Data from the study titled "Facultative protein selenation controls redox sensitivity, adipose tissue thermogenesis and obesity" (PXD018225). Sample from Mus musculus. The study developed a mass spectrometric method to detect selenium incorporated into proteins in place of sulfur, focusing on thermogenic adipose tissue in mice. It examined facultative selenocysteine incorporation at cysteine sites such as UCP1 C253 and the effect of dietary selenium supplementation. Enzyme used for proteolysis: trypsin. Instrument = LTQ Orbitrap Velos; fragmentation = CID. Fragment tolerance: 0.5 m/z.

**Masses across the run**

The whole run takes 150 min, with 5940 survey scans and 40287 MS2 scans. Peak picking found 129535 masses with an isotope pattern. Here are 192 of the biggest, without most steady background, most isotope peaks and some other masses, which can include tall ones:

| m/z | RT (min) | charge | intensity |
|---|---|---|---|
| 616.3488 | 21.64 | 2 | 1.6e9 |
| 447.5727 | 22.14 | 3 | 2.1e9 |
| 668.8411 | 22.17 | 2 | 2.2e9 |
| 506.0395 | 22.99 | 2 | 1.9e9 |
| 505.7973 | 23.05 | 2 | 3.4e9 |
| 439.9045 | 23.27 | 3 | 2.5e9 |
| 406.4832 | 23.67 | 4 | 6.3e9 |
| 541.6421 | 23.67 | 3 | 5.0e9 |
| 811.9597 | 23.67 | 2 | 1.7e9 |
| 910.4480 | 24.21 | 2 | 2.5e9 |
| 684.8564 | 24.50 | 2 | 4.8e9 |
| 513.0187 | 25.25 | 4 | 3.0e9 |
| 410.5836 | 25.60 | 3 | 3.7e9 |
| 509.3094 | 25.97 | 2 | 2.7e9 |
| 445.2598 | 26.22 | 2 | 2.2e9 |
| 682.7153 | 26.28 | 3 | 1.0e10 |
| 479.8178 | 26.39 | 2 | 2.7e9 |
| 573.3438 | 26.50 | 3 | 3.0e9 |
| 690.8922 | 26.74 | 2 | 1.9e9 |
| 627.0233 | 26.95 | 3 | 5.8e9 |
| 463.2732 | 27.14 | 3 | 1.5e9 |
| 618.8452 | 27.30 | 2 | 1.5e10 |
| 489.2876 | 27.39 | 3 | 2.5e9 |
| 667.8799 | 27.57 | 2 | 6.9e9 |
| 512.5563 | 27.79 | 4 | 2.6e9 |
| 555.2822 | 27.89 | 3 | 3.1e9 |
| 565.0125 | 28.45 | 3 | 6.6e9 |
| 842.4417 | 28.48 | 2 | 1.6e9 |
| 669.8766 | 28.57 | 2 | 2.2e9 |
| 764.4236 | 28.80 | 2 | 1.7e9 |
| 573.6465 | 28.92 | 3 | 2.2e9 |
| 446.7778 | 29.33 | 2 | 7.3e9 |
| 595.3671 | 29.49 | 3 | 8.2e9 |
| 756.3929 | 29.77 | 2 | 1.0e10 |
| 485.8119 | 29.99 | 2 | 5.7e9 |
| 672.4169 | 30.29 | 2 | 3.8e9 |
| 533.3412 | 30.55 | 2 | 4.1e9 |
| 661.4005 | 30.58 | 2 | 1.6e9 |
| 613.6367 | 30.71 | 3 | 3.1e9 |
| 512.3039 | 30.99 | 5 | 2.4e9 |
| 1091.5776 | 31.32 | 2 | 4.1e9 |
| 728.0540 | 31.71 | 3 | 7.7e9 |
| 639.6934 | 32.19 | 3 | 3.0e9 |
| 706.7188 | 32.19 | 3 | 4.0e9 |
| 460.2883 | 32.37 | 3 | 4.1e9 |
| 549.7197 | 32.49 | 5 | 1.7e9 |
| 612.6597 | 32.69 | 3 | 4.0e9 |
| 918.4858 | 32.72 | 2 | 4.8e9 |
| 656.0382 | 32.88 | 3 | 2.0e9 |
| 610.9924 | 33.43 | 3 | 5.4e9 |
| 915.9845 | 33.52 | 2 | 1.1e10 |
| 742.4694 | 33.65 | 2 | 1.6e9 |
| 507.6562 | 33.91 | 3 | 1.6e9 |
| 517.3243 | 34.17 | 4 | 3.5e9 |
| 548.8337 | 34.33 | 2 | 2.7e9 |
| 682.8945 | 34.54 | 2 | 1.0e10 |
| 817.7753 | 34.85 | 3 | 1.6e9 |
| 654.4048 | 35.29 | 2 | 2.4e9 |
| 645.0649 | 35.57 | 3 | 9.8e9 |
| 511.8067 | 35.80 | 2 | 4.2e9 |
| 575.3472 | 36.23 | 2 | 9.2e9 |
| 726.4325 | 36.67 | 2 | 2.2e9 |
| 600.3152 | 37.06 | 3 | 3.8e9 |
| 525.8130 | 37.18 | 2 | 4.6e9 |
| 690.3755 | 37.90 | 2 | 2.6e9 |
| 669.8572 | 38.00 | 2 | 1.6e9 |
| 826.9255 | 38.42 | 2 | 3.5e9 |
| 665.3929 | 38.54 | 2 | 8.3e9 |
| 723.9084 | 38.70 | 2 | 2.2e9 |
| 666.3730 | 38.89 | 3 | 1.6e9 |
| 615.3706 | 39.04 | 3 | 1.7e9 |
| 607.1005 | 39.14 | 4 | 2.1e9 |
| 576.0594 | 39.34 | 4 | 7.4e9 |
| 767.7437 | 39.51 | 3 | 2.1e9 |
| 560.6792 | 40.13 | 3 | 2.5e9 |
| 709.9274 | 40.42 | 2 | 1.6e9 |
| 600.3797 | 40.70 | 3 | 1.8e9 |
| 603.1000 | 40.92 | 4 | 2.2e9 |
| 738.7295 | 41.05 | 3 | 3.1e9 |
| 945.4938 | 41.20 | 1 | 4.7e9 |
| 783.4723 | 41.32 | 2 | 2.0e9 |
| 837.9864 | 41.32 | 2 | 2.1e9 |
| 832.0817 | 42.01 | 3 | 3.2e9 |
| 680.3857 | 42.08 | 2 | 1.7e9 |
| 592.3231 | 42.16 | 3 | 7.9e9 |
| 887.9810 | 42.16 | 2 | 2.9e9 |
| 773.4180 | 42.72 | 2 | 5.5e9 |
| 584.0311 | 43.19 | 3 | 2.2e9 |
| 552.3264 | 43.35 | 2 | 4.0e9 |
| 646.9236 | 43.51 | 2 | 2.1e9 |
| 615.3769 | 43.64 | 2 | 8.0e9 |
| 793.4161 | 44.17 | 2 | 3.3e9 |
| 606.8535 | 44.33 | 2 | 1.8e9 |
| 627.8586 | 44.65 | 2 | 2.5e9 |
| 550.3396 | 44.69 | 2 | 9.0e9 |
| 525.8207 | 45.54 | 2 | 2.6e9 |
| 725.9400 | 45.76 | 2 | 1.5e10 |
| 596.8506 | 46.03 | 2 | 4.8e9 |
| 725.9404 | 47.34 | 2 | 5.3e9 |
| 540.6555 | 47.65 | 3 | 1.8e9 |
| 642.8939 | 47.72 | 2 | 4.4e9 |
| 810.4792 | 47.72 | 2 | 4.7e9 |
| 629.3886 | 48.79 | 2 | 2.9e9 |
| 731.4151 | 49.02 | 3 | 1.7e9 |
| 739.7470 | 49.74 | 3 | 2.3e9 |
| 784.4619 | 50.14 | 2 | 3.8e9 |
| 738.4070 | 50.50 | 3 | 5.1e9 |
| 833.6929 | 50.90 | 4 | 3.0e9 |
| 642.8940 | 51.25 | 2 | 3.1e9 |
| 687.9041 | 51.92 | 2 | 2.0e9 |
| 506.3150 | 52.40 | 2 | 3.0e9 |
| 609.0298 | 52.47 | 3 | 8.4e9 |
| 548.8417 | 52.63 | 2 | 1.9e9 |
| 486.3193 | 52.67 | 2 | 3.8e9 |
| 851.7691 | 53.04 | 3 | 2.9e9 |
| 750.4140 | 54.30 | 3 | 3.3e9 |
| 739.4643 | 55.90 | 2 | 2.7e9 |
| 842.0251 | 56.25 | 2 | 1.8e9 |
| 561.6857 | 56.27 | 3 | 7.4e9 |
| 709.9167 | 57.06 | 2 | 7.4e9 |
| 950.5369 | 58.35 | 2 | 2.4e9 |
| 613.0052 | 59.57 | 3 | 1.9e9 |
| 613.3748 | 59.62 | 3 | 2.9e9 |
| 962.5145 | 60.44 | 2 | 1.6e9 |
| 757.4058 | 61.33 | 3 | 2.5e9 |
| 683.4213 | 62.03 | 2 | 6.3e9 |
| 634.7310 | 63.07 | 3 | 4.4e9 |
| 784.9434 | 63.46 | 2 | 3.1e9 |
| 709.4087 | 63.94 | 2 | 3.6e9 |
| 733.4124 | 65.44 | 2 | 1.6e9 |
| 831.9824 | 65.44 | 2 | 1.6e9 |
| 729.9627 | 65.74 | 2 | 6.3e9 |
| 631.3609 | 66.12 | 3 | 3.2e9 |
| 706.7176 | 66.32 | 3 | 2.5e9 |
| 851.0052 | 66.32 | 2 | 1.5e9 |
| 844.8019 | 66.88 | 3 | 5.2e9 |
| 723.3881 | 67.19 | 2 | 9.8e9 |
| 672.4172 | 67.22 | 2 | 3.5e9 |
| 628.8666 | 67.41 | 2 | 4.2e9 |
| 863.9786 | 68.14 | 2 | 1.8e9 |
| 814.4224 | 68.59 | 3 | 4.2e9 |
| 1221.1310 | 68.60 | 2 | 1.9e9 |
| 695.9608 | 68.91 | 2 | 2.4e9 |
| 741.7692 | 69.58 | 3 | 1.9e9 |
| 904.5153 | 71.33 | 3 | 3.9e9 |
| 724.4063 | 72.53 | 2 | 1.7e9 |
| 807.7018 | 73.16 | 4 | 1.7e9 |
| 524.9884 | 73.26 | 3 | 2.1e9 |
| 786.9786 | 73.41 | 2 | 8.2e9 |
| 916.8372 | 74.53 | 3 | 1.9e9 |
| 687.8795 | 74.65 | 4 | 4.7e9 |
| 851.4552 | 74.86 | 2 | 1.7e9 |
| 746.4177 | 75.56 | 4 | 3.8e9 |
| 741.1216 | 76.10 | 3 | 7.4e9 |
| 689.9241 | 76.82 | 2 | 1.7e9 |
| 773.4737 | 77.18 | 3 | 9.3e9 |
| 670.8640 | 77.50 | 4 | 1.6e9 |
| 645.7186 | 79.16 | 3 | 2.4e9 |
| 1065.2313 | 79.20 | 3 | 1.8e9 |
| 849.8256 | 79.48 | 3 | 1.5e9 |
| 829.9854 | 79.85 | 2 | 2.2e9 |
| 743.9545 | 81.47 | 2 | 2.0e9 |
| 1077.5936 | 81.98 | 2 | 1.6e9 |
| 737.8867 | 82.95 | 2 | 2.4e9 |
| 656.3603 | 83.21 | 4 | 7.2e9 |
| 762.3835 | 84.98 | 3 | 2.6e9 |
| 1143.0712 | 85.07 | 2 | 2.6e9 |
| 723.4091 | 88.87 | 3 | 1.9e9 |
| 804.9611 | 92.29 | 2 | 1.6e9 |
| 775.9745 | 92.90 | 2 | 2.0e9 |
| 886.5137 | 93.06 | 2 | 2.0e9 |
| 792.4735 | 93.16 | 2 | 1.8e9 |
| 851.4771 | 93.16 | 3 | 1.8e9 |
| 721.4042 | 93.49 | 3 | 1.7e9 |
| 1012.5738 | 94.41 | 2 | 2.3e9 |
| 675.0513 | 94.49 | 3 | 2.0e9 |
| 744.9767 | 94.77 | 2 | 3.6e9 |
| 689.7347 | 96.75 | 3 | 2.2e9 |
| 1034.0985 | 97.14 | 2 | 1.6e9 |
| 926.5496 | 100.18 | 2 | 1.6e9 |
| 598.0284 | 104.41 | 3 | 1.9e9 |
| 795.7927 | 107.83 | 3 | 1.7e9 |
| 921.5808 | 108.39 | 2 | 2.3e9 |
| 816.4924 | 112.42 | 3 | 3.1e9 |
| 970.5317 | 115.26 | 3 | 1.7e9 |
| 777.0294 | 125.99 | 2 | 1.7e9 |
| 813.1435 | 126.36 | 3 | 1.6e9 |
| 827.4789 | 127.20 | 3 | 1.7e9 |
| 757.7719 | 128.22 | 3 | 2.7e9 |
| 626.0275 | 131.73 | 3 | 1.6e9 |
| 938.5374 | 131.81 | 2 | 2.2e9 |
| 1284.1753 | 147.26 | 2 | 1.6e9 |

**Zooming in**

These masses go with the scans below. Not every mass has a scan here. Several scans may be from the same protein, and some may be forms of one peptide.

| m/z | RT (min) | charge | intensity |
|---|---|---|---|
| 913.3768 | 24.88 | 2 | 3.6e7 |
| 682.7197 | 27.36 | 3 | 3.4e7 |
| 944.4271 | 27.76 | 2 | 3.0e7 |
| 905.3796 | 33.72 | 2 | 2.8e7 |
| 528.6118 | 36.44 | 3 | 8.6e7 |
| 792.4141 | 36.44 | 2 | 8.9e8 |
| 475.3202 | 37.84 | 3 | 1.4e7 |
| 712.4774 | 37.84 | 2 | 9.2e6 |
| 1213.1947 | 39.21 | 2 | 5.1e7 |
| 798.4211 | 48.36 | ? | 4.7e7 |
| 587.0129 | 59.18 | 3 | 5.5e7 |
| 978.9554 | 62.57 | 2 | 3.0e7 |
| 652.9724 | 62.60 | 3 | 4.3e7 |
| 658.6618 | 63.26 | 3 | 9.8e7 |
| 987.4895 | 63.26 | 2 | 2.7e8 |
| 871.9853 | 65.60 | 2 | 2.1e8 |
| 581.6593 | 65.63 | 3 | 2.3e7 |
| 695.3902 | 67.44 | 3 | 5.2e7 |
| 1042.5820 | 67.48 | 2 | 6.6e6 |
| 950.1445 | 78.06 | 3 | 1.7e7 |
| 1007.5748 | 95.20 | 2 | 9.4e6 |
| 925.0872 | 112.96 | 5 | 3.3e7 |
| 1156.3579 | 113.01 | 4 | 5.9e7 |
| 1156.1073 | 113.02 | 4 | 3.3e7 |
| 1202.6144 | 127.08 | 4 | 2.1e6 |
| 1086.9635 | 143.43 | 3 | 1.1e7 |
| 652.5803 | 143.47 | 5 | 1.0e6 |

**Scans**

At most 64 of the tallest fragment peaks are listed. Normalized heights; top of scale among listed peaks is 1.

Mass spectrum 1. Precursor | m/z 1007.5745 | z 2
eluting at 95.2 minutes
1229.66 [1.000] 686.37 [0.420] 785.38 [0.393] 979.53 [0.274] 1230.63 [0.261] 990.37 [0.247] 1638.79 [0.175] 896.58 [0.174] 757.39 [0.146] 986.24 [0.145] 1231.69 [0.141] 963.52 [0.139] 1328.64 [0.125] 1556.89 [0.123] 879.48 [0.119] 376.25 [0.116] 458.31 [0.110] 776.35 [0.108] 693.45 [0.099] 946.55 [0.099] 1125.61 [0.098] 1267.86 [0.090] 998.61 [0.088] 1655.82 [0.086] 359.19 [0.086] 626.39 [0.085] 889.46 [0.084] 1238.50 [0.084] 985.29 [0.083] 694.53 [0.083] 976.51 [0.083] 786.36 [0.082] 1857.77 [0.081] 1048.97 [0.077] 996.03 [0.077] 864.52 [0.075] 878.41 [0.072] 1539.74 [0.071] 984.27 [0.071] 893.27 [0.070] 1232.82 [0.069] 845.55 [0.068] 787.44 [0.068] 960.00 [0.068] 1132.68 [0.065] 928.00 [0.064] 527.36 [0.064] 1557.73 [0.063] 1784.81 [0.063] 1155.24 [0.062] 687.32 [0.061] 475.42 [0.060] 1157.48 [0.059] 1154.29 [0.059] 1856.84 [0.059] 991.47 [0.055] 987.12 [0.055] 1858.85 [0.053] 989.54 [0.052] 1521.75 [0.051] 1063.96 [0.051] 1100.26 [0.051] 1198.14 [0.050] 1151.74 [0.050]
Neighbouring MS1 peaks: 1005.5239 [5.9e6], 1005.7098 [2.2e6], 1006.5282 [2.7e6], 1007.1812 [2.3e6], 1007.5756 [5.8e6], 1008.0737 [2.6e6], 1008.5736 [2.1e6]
ID: (tmt)-EVC(nem)VPENITSLVK(tmt)
Estimated confidence: near certain, 99%
From: ABC-type organic anion transporter ABCA8B (Abca8b, Q8K440)
What each peak is: 359.19 (b1), 376.25 (y1), 458.31 (b2), 475.42 (y2), 686.37 (b3), 687.32 (b3 M+1), 757.39 (a4), 776.35 (y5), 785.38 (b4), 786.36 (b4 M+1), 864.52 (b5-18), 889.46 (y6), 998.61 (precursor-18(2+)), 1125.61 (b7), 1132.68 (y8), 1229.66 (y9), 1230.63 (y9 M+1), 1238.50 (b8), 1328.64 (y10), 1521.75 (b11-18), 1556.89 (y11), 1557.73 (y11 M+1), 1638.79 (b12), 1655.82 (y12)

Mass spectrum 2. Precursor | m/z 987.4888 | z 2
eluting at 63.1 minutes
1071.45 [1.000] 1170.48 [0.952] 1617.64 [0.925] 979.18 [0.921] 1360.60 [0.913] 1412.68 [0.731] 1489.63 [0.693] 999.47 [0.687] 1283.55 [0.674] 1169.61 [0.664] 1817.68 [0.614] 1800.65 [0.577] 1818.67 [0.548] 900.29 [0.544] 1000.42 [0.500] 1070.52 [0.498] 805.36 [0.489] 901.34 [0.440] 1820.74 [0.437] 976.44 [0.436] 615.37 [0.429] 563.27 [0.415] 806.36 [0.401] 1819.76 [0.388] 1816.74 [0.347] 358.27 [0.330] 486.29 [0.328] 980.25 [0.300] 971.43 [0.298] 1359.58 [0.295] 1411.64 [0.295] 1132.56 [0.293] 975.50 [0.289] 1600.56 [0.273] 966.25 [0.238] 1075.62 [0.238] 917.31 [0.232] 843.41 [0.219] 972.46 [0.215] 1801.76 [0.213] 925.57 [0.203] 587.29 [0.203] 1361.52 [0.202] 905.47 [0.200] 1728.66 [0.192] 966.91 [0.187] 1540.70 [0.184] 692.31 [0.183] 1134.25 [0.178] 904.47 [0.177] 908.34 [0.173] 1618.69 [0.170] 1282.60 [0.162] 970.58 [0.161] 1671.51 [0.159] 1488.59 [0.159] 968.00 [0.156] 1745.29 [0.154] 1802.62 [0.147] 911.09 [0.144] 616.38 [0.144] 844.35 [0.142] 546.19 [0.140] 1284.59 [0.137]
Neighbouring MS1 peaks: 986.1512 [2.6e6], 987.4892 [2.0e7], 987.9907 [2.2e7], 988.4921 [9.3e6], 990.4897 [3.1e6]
ID: (tmt)-QQEC(nem)GVAVLEQMER
Estimated confidence: near certain, 99%
From: Evolutionarily conserved signaling intermediate in Toll pathway, mitochondrial (Ecsit, A0A0R4J174)
What each peak is: 358.27 (b1), 486.29 (b2), 546.19 (y4-17), 563.27 (y4), 587.29 (a3), 615.37 (b3), 616.38 (b3 M+1), 692.31 (y5), 805.36 (y6), 843.41 (b4), 844.35 (b4 M+1), 900.29 (b5), 904.47 (y7), 971.43 (a6), 975.50 (y8), 999.47 (b6), 1000.42 (b6 M+1), 1070.52 (b7), 1169.61 (b8), 1282.60 (b9), 1359.58 (y11), 1411.64 (b10), 1488.59 (y12)

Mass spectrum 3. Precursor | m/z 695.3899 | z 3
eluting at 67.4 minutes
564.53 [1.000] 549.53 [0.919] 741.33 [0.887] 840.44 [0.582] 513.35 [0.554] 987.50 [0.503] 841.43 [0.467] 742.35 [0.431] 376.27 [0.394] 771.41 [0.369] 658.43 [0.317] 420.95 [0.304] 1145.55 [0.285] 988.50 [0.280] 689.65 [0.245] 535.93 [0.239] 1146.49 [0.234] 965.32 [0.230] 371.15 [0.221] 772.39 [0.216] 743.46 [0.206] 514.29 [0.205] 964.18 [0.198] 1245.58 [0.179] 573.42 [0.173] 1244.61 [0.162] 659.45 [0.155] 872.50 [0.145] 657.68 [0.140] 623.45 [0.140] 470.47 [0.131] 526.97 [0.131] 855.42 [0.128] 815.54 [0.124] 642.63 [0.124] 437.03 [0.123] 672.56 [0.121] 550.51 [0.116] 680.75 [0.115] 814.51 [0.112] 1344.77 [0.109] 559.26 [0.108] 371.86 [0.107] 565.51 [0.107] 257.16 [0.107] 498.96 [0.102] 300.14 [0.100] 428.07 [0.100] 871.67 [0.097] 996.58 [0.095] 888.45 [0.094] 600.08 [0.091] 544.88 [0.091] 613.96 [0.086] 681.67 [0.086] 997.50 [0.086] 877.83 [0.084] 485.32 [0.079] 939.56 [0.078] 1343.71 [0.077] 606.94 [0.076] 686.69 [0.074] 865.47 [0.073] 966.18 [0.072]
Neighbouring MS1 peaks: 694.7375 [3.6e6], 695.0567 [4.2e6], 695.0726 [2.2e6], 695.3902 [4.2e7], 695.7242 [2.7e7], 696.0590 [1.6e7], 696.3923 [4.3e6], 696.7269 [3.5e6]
ID: (tmt)-LSEVITDTGVVC(nem)HK(tmt)
Estimated confidence: near certain, 99%
From: Ras GTPase-activating protein 3 (Rasa3, Q60790)
What each peak is: 257.16 (y2(2+)), 371.15 (y3(2+)), 376.27 (y1), 420.95 (y4(2+)), 470.47 (y5(2+) or y10-18(3+)), 485.32 (b7-18(2+)), 498.96 (y6(2+)), 513.35 (y2), 514.29 (y2 M+1), 535.93 (b8-18(2+)), 544.88 (b8(2+)), 549.53 (y7(2+)), 559.26 (b3), 564.53 (b9-18(2+)), 573.42 (b9(2+)), 606.94 (y8(2+)), 613.96 (b10-18(2+)), 657.68 (y9(2+)), 658.43 (b4), 659.45 (b4 M+1), 672.56 (b11(2+)), 689.65 (precursor-18(3+)), 741.33 (y3), 742.35 (y3 M+1), 771.41 (b5), 772.39 (b5 M+1), 840.44 (y4), 855.42 (b13(2+) or b6-17), 871.67 (y13(2+)), 872.50 (b6), 939.56 (y5), 987.50 (b7), 988.50 (b7 M+1), 996.58 (y6), 1145.55 (b9), 1146.49 (b9 M+1), 1244.61 (b10), 1343.71 (b11)

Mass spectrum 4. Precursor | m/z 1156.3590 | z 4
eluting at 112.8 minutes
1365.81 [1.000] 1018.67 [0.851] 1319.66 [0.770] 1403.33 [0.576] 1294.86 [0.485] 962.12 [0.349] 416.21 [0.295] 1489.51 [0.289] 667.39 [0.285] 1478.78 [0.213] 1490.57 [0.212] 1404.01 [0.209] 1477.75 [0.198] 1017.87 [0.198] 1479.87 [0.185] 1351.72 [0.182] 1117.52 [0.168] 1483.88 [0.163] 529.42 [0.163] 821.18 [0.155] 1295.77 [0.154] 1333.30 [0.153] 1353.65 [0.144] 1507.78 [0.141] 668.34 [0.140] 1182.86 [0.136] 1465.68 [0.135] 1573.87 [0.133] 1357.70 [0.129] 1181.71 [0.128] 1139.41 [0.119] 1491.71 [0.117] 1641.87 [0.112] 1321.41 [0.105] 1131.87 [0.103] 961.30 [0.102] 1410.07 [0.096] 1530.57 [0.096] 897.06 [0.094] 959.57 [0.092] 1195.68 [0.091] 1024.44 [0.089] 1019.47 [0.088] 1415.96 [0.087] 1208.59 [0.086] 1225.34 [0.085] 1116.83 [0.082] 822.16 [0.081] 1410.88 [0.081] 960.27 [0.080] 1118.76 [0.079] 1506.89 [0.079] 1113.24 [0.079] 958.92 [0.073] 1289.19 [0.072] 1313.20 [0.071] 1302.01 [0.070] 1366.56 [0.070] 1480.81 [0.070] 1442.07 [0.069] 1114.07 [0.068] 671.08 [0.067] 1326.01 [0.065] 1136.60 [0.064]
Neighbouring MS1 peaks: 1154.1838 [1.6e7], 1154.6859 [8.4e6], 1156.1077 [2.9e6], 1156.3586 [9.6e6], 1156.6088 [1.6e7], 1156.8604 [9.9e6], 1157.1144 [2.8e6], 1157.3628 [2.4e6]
ID: (tmt)-ADLPPPEEEK(tmt)VEEIPEEWELYYPQK(tmt)LDLEYSR picked at isotope +1
Estimated confidence: toss-up, 55%
Could also be: (tmt)-ADLPPPEEEK(tmt)VEEIPEEWELYYPQ(deam)K(tmt)LDLEYSR (long shot, 20%); something else (long shot, 25%)
From: Evolutionarily conserved signaling intermediate in Toll pathway, mitochondrial (Ecsit, A0A0R4J174), if the peptide is right
What each peak is, taking the likeliest candidate: 416.21 (b2), 529.42 (b3), 667.39 (y5), 668.34 (y5 M+1), 821.18 (y11(2+)), 897.06 (b12(2+)), 958.92 (y13(2+)), 1116.83 (y15(2+)), 1195.68 (b17(2+)), 1225.34 (y25(3+)), 1353.65 (b19(2+)), 1410.07 (b20(2+)), 1477.75 (y10), 1478.78 (y10 M+1)

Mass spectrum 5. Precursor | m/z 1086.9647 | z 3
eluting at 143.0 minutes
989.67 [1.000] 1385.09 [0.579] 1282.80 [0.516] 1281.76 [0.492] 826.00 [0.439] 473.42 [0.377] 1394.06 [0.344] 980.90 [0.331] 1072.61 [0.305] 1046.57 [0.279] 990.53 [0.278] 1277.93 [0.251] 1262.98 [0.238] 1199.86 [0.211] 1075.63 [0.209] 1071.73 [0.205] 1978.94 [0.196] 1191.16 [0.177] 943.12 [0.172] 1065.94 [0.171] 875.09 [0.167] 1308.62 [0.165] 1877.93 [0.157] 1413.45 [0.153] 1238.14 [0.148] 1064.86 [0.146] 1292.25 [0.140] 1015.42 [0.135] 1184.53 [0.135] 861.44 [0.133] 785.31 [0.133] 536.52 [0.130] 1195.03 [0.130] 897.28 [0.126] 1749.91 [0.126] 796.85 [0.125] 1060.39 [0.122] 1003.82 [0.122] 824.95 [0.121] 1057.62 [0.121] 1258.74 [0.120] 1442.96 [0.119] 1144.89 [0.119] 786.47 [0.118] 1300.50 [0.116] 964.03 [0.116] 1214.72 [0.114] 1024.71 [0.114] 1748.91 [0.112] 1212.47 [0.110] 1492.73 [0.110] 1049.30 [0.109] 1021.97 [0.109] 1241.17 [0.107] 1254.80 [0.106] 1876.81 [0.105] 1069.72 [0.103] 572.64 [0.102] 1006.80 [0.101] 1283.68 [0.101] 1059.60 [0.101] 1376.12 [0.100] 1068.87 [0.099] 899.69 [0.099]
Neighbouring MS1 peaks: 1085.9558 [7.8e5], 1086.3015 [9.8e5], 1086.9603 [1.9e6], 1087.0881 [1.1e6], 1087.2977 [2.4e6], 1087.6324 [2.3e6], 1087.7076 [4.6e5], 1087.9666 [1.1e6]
ID: (tmt)-VLDDLPENSPINIVQTPIPITTSVPK(tmt)
Estimated confidence: very likely, 90%
From: Selenocysteine insertion sequence-binding protein 2-like (Secisbp2l, Q6A098)
What each peak is: 473.42 (y2), 536.52 (y8(2+)), 572.64 (y3), 861.44 (y6), 875.09 (b14(2+)), 980.90 (b16-18(2+)), 989.67 (b16(2+)), 1071.73 (y8), 1199.86 (b20(2+)), 1238.14 (y21(2+)), 1281.76 (y10), 1385.09 (b24-18(2+)), 1394.06 (b24(2+)), 1748.91 (b14), 1749.91 (b14 M+1)

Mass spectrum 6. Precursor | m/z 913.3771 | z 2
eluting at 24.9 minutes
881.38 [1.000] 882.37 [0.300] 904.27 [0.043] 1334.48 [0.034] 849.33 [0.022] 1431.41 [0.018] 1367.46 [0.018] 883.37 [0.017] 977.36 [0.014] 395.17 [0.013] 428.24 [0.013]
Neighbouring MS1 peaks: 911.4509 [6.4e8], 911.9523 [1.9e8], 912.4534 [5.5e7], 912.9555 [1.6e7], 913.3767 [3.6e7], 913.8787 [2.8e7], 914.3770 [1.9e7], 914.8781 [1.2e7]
ID: (tmt)-M(ox)DC(nem)QEC(nem)PEGYR
Estimated confidence: very likely, 90%
From: Filamin-A (Flna, Q8BTM8)
What each peak is: 395.17 (y3), 849.33 (y6), 904.27 (precursor-18(2+)), 977.36 (b5), 1334.48 (y9)

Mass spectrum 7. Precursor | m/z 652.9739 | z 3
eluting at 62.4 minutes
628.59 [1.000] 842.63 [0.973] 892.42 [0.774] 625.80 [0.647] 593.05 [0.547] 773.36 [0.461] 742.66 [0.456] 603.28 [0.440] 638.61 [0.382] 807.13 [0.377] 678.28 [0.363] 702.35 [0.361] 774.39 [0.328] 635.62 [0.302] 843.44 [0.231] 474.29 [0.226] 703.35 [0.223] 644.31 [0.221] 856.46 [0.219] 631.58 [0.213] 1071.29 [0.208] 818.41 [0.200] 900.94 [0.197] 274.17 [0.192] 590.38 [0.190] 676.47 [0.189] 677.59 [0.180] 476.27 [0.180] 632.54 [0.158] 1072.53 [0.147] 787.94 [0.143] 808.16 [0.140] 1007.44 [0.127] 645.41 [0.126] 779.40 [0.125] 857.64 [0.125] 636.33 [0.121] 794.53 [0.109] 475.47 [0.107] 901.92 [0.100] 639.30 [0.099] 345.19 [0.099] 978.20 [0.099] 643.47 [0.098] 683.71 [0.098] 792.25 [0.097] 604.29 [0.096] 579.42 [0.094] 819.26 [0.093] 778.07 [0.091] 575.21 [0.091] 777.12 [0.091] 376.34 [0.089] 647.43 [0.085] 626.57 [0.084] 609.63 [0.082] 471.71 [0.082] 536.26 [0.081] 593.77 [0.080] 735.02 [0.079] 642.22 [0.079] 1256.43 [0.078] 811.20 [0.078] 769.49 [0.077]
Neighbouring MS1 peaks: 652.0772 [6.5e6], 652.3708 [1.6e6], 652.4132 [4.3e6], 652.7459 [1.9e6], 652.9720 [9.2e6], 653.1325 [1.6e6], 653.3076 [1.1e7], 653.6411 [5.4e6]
ID: HSMNPFC(nem)EIAVEEAVR
Estimated confidence: near certain, 99%
From: Electron transfer flavoprotein subunit beta (Etfb, Q9DCW4)
What each peak is: 274.17 (y2), 345.19 (y3), 471.71 (b7(2+)), 474.29 (y4), 536.26 (b8(2+)), 593.05 (b9(2+)), 603.28 (y5), 604.29 (y5 M+1), 628.59 (b10(2+)), 678.28 (b11(2+)), 702.35 (y6), 742.66 (b12(2+)), 773.36 (y7), 807.13 (b13(2+)), 842.63 (b14(2+)), 1071.29 (b8)

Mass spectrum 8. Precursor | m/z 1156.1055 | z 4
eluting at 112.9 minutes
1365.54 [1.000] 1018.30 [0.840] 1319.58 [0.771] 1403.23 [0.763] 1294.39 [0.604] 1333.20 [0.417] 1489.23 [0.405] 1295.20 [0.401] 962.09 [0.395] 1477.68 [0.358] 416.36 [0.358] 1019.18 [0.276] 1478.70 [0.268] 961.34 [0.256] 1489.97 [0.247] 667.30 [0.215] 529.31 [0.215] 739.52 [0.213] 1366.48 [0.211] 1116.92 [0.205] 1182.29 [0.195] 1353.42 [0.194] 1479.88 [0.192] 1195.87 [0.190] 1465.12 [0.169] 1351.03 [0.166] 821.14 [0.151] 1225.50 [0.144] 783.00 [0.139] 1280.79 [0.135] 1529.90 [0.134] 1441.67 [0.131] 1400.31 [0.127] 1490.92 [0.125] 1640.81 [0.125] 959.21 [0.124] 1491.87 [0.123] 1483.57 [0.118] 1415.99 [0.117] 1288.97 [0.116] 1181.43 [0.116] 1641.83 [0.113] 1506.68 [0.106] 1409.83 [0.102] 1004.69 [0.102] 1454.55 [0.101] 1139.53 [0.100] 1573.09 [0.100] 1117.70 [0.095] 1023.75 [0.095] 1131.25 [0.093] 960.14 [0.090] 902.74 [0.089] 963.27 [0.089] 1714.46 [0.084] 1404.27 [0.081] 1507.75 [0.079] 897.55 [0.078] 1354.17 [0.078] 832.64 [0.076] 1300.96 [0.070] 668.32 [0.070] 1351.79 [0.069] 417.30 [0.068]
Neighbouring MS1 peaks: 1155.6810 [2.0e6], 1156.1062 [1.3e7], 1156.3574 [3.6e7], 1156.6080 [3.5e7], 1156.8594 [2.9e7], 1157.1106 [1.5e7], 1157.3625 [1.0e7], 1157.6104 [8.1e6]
ID: (tmt)-ADLPPPEEEK(tmt)VEEIPEEWELYYPQK(tmt)LDLEYSR
Estimated confidence: near certain, 99%
From: Evolutionarily conserved signaling intermediate in Toll pathway, mitochondrial (Ecsit, A0A0R4J174)
What each peak is: 416.36 (b2), 417.30 (b2 M+1), 529.31 (b3), 667.30 (y5), 668.32 (y5 M+1), 739.52 (y10(2+)), 783.00 (b10(2+)), 821.14 (y11(2+)), 832.64 (b11(2+)), 902.74 (y12(2+)), 959.21 (y13(2+)), 1018.30 (b14(2+)), 1023.75 (y14(2+)), 1131.25 (b16(2+)), 1181.43 (y16(2+)), 1182.29 (y24(3+)), 1195.87 (b17(2+)), 1288.97 (b18(2+)), 1294.39 (y18(2+)), 1351.03 (y19(2+) or b28-18(3+)), 1353.42 (b19(2+)), 1409.83 (b20(2+)), 1477.68 (y10), 1478.70 (y10 M+1), 1573.09 (b22(2+)), 1640.81 (y11), 1641.83 (y11 M+1)

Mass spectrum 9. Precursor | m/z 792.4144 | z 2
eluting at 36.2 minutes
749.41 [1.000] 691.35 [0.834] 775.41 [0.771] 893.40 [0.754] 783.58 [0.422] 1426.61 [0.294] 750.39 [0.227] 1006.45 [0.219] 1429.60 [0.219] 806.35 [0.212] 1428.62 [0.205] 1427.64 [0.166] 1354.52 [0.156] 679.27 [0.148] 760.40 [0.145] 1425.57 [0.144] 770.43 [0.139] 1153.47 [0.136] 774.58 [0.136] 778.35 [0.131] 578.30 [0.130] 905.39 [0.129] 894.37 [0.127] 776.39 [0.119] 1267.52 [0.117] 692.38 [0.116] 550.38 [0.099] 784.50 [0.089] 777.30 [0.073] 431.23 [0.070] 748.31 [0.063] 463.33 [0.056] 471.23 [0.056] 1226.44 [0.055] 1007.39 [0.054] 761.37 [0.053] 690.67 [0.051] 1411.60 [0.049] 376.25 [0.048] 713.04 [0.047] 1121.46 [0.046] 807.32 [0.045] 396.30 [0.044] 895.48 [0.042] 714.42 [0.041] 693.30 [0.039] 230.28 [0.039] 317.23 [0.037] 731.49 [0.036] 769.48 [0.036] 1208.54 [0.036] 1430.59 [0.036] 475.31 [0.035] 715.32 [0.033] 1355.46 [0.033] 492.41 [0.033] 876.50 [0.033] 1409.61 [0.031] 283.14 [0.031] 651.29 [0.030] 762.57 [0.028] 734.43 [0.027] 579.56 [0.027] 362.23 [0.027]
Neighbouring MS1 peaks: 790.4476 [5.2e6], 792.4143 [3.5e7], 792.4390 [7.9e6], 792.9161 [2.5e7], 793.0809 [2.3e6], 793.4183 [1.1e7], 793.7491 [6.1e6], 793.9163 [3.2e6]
ID: (tmt)-SNFTVDC(nem)SK(tmt)
Estimated confidence: near certain, 98%
From: Filamin-A (Flna, Q8BTM8)
What each peak is: 317.23 (b1), 376.25 (y1), 431.23 (b2), 463.33 (y2), 550.38 (a3), 578.30 (b3), 651.29 (a4), 679.27 (b4), 691.35 (y3), 692.38 (y3 M+1), 760.40 (b5-18), 778.35 (b5), 783.58 (precursor-18(2+)), 806.35 (y4), 807.32 (y4 M+1), 876.50 (b6-17), 893.40 (b6), 894.37 (b6 M+1), 905.39 (y5), 1006.45 (y6), 1007.39 (y6 M+1), 1121.46 (b7), 1153.47 (y7), 1208.54 (b8), 1267.52 (y8)

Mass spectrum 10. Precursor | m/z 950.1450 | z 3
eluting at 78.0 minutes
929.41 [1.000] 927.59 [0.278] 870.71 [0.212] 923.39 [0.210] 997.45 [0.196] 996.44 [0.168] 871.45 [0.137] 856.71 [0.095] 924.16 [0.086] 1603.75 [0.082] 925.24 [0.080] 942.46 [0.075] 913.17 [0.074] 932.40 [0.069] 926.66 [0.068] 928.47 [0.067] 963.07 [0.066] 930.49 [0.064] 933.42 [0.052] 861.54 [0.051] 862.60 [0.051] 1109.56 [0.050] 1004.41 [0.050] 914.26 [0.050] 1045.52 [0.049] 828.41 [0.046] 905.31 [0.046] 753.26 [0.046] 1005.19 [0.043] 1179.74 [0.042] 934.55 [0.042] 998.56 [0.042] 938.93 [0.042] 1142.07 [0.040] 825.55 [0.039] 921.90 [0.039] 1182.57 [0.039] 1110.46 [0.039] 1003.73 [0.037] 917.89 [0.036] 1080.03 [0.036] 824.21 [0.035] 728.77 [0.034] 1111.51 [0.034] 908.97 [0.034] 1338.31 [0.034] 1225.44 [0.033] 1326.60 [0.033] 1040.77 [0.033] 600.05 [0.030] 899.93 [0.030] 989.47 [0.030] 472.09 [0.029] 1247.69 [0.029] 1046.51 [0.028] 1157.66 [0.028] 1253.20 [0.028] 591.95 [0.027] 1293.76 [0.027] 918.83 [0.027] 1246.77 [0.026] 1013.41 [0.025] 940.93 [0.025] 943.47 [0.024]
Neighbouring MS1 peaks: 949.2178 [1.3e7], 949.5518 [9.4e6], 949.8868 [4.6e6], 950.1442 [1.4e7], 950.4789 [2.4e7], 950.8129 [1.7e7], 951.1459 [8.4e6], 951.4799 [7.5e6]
ID: (tmt)-ELNNQNPWTFEHIATANM(ox)FGIR
Estimated confidence: near certain, 99%
From: Large ribosomal subunit protein uL16m (Mrpl16, Q99N93)
What each peak is: 753.26 (y6), 828.41 (b5), 870.71 (b12(2+)), 942.46 (b6), 943.47 (b6 M+1), 996.44 (y9), 1109.56 (y10), 1110.46 (y10 M+1), 1225.44 (b8), 1246.77 (y11), 1326.60 (b9)

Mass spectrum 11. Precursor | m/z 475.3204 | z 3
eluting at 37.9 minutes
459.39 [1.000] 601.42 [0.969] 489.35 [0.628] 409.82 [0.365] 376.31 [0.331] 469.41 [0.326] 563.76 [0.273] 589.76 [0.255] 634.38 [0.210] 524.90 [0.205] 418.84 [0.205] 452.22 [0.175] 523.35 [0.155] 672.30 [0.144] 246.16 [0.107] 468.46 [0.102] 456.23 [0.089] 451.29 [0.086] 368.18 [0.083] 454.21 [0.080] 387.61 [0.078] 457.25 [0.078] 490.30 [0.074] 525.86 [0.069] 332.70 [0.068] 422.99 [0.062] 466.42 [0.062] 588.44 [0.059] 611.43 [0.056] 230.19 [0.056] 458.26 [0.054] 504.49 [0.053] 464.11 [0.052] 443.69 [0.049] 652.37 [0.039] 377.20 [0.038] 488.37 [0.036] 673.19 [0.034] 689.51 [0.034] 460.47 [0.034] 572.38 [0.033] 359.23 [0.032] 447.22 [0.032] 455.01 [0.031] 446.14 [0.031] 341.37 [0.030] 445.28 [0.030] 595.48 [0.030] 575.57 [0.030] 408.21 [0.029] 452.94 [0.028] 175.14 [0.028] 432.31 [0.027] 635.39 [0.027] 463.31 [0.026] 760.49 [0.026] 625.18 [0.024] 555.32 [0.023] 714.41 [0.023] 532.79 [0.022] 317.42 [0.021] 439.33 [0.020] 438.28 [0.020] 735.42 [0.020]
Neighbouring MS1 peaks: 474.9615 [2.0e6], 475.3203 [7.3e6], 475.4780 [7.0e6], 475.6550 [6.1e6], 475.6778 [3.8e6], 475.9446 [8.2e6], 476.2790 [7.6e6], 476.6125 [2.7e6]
ID: (tmt)-LHIAATVIK(tmt)
Estimated confidence: near certain, 98%
From: Unconventional myosin-XIX (Myo19, Q5SV80)
What each peak is: 368.18 (b5(2+)), 376.31 (y1), 377.20 (y1 M+1), 409.82 (b6-18(2+)), 418.84 (b6(2+)), 452.22 (a2), 459.39 (b7-18(2+)), 468.46 (b7(2+)), 469.41 (precursor-18(3+)), 489.35 (y2), 490.30 (y2 M+1), 524.90 (b8(2+)), 588.44 (y3), 689.51 (y4), 735.42 (b5), 760.49 (y5)

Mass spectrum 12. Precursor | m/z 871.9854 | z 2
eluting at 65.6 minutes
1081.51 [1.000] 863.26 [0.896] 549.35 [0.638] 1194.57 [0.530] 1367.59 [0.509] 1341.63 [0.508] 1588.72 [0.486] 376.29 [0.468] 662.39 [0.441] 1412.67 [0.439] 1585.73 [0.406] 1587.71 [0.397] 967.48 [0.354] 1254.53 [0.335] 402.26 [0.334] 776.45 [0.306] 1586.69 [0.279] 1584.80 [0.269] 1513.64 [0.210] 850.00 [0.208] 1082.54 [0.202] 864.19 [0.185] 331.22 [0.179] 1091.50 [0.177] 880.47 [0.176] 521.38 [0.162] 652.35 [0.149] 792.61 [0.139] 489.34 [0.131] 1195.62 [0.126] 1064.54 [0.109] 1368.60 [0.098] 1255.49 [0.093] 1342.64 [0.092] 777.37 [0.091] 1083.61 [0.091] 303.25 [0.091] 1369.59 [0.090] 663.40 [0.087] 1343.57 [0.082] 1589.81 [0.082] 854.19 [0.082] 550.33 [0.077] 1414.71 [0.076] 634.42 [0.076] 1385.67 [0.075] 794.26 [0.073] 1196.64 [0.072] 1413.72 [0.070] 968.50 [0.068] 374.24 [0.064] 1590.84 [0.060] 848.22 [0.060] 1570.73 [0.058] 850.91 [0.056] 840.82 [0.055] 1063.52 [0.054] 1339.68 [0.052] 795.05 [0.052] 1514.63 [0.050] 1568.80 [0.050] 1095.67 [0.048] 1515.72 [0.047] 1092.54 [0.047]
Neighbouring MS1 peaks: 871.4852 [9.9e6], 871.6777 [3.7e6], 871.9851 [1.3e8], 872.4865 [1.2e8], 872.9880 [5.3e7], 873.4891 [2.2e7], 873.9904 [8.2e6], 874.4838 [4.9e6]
ID: (tmt)-TAFINSC(nem)YIK(tmt)
Estimated confidence: near certain, 99%
From: Large ribosomal subunit protein mL44 (Mrpl44, Q9CY73)
What each peak is: 303.25 (a1), 331.22 (b1), 374.24 (a2), 376.29 (y1), 402.26 (b2), 489.34 (y2), 521.38 (a3), 549.35 (b3), 550.33 (b3 M+1), 652.35 (y3), 662.39 (b4), 663.40 (b4 M+1), 776.45 (b5), 777.37 (b5 M+1), 863.26 (precursor-18(2+)), 880.47 (y4), 967.48 (y5), 968.50 (y5 M+1), 1064.54 (y6-17), 1081.51 (y6), 1082.54 (y6 M+1), 1091.50 (b7), 1092.54 (b7 M+1), 1194.57 (y7), 1195.62 (y7 M+1), 1254.53 (b8), 1255.49 (b8 M+1), 1339.68 (a9), 1341.63 (y8), 1342.64 (y8 M+1), 1367.59 (b9), 1368.60 (b9 M+1), 1412.67 (y9), 1413.72 (y9 M+1)

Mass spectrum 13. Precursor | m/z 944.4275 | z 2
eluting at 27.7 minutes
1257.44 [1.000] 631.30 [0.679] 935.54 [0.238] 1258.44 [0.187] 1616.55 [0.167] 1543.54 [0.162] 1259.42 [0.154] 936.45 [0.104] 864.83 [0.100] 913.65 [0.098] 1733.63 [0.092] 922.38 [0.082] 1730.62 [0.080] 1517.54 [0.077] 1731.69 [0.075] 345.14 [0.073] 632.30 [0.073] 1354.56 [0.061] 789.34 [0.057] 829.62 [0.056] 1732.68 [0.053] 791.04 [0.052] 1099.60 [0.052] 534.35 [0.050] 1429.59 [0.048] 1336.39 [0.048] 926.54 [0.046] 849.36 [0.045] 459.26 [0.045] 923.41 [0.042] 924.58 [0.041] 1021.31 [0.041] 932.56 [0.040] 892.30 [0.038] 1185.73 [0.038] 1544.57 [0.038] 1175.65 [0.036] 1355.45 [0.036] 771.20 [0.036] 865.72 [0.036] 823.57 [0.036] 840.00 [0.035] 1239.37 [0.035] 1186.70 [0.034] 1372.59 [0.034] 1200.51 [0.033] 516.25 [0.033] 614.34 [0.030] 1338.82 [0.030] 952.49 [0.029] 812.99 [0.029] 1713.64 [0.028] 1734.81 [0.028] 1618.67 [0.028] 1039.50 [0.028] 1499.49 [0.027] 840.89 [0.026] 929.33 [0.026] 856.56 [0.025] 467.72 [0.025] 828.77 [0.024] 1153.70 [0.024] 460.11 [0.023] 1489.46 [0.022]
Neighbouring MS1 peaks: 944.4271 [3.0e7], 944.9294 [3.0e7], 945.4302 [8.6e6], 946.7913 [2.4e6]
ID: (tmt)-DNGN(deam)GTYSC(nem)SYVPR
Estimated confidence: near certain, 99%
From: Filamin-A (Flna, Q8BTM8)
What each peak is: 345.14 (b1), 459.26 (b2), 534.35 (y4), 614.34 (b4-17), 631.30 (b4), 632.30 (b4 M+1), 789.34 (b6), 849.36 (y6), 935.54 (precursor-18(2+)), 936.45 (y7), 952.49 (b7), 1039.50 (b8), 1099.60 (y8), 1200.51 (y9), 1257.44 (y10), 1258.44 (y10 M+1), 1372.59 (y11), 1429.59 (y12), 1499.49 (b11-18), 1517.54 (b11), 1543.54 (y13), 1544.57 (y13 M+1), 1616.55 (b12), 1713.64 (b13)

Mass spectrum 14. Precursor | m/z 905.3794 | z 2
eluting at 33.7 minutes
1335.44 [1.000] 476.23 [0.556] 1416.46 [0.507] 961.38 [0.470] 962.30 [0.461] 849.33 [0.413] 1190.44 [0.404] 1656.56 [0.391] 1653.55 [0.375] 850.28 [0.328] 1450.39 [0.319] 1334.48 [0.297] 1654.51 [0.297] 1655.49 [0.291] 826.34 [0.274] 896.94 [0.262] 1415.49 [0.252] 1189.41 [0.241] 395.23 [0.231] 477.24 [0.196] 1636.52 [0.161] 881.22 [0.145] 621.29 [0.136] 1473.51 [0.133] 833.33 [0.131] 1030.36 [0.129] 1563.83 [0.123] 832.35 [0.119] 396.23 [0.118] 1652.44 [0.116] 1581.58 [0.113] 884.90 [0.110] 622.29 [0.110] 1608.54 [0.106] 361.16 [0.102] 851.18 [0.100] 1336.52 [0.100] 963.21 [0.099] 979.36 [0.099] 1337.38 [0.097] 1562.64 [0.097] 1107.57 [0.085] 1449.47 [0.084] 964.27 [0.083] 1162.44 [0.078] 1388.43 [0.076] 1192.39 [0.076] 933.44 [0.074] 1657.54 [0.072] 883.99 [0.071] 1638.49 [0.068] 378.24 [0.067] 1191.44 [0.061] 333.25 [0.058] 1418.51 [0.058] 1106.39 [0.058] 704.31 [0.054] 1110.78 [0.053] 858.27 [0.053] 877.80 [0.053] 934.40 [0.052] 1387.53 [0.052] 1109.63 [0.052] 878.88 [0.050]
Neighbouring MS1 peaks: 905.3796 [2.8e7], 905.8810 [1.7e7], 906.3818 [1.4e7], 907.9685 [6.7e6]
Relative to scan 6, this peptide measures about 16.00 Da lighter. Recurring here: scan 6's y3, y6 and y9. Moved by the same mass: that scan's b5 to 961.38.
ID: (tmt)-MDC(nem)QEC(nem)PEGYR
Estimated confidence: near certain, 99%
From: Filamin-A (Flna, Q8BTM8)
What each peak is: 333.25 (a1), 361.16 (b1), 378.24 (y3-17), 395.23 (y3), 476.23 (b2), 477.24 (b2 M+1), 621.29 (y5), 704.31 (b3), 832.35 (b4), 849.33 (y6), 933.44 (a5), 961.38 (b5), 1106.39 (y8), 1189.41 (b6), 1334.48 (y9), 1387.53 (a8), 1415.49 (b8), 1449.47 (y10)

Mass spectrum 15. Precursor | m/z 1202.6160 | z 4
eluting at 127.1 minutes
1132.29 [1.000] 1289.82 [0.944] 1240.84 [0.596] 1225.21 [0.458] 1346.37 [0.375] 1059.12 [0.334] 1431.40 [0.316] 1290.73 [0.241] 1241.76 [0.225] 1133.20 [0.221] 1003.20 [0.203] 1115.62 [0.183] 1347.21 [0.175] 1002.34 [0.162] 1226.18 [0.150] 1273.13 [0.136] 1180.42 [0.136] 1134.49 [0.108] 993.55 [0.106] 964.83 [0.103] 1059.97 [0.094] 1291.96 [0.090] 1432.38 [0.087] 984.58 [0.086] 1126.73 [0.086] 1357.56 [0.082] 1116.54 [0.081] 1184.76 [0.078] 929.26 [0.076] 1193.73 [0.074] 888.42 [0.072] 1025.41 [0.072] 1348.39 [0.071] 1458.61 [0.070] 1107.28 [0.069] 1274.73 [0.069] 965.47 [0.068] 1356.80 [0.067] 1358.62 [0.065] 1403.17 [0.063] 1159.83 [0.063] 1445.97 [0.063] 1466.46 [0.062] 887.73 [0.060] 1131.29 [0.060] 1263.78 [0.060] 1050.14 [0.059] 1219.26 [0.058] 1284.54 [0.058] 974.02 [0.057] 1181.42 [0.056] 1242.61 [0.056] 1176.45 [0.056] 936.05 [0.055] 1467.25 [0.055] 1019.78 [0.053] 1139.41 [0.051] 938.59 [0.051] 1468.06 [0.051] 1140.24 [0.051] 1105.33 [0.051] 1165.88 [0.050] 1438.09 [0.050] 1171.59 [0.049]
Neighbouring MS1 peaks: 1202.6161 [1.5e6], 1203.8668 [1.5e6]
ID: no peptide assigned

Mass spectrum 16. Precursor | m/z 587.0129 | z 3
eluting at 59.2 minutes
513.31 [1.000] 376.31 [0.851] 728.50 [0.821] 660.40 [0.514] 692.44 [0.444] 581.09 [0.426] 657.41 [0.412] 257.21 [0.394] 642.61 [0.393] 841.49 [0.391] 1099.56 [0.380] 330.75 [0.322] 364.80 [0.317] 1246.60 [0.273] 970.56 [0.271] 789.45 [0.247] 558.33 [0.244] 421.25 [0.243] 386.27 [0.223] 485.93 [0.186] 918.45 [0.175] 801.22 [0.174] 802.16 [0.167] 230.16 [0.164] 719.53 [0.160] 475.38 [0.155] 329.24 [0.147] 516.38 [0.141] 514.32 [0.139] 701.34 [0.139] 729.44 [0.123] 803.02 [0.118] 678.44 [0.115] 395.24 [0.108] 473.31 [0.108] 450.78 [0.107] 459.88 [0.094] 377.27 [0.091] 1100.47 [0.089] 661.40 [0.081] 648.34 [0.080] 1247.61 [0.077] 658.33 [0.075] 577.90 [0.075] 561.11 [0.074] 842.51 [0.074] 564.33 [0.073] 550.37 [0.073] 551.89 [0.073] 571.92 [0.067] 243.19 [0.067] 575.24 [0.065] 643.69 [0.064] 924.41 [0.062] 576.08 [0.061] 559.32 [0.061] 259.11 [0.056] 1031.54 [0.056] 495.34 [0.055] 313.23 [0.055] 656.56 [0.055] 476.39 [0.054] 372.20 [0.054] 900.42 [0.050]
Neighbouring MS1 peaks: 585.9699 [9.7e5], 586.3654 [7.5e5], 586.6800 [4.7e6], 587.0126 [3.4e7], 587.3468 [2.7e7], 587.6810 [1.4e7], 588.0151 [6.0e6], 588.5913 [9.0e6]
ID: (tmt)-SLQVALEEFHK(tmt)
Estimated confidence: near certain, 99%
From: Retinoic acid receptor responder protein 2 (Rarres2, Q9DD06)
What each peak is: 257.21 (y2(2+)), 329.24 (b4(2+)), 330.75 (y3(2+)), 364.80 (b5(2+)), 376.31 (y1), 377.27 (y1 M+1), 395.24 (y4(2+) or y8-18(3+)), 421.25 (b6(2+)), 450.78 (y5-18(2+)), 459.88 (y5(2+)), 485.93 (b7(2+)), 495.34 (y2-18), 513.31 (y2), 514.32 (y2 M+1), 516.38 (y6(2+)), 550.37 (b8(2+)), 551.89 (y7(2+)), 558.33 (b3), 559.32 (b3 M+1), 581.09 (precursor-18(3+)), 657.41 (b4), 658.33 (b4 M+1), 660.40 (y3), 661.40 (y3 M+1), 692.44 (b10(2+)), 728.50 (b5), 729.44 (b5 M+1), 789.45 (y4), 841.49 (b6), 842.51 (b6 M+1), 900.42 (y5-18), 918.45 (y5), 970.56 (b7), 1031.54 (y6), 1099.56 (b8), 1100.47 (b8 M+1), 1246.60 (b9), 1247.61 (b9 M+1)

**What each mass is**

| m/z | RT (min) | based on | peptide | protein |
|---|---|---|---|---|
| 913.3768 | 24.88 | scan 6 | (tmt)-M(ox)DC(nem)QEC(nem)PEGYR | Flna |
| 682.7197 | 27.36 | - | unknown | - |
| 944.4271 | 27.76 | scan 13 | (tmt)-DNGN(deam)GTYSC(nem)SYVPR | Flna |
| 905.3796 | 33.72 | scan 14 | (tmt)-MDC(nem)QEC(nem)PEGYR | Flna |
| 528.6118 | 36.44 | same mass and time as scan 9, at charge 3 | (tmt)-SNFTVDC(nem)SK(tmt) | Flna |
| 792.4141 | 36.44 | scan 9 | (tmt)-SNFTVDC(nem)SK(tmt) | Flna |
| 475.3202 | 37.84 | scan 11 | (tmt)-LHIAATVIK(tmt) | Myo19 |
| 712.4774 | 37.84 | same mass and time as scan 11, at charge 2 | (tmt)-LHIAATVIK(tmt) | Myo19 |
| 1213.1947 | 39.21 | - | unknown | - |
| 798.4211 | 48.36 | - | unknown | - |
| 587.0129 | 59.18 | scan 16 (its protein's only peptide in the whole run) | (tmt)-SLQVALEEFHK(tmt) | Rarres2 (rests on one peptide) |
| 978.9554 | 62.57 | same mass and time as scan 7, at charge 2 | HSMNPFC(nem)EIAVEEAVR | Etfb |
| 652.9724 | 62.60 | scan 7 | HSMNPFC(nem)EIAVEEAVR | Etfb |
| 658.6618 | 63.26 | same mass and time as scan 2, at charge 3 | (tmt)-QQEC(nem)GVAVLEQMER | Ecsit |
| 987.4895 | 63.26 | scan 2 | (tmt)-QQEC(nem)GVAVLEQMER | Ecsit |
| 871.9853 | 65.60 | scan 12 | (tmt)-TAFINSC(nem)YIK(tmt) | Mrpl44 |
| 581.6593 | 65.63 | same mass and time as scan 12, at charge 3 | (tmt)-TAFINSC(nem)YIK(tmt) | Mrpl44 |
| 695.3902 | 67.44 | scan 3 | (tmt)-LSEVITDTGVVC(nem)HK(tmt) | Rasa3 |
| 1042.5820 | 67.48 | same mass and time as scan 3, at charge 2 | (tmt)-LSEVITDTGVVC(nem)HK(tmt) | Rasa3 |
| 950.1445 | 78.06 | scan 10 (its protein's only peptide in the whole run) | (tmt)-ELNNQNPWTFEHIATANM(ox)FGIR | Mrpl16 (rests on one peptide) |
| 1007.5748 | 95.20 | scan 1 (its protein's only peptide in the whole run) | (tmt)-EVC(nem)VPENITSLVK(tmt) | Abca8b (rests on one peptide) |
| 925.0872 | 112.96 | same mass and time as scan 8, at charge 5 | (tmt)-ADLPPPEEEK(tmt)VEEIPEEWELYYPQK(tmt)LDLEYSR | Ecsit |
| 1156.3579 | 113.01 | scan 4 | (tmt)-ADLPPPEEEK(tmt)VEEIPEEWELYYPQK(tmt)LDLEYSR picked at isotope +1 (uncertain) | Ecsit, if the peptide is right |
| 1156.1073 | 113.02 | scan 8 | (tmt)-ADLPPPEEEK(tmt)VEEIPEEWELYYPQK(tmt)LDLEYSR | Ecsit |
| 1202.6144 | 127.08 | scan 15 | unknown | - |
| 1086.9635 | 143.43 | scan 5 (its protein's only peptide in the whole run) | (tmt)-VLDDLPENSPINIVQTPIPITTSVPK(tmt) | Secisbp2l (rests on one peptide) |
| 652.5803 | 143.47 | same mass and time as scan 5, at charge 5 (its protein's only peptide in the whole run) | (tmt)-VLDDLPENSPINIVQTPIPITTSVPK(tmt) | Secisbp2l (rests on one peptide) |

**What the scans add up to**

- Scans 2 and 8: 2 peptides of Evolutionarily conserved signaling intermediate in Toll pathway, mitochondrial (Ecsit, A0A0R4J174). These scans cover residues 157-170 and 307-338 of its 435 residues. Scan 4 may belong here too.
- Scans 6, 9, 13 and 14: 3 peptides of Filamin-A (Flna, Q8BTM8). These scans cover residues 725-738, 2474-2484 and 2576-2584 of its 2647 residues.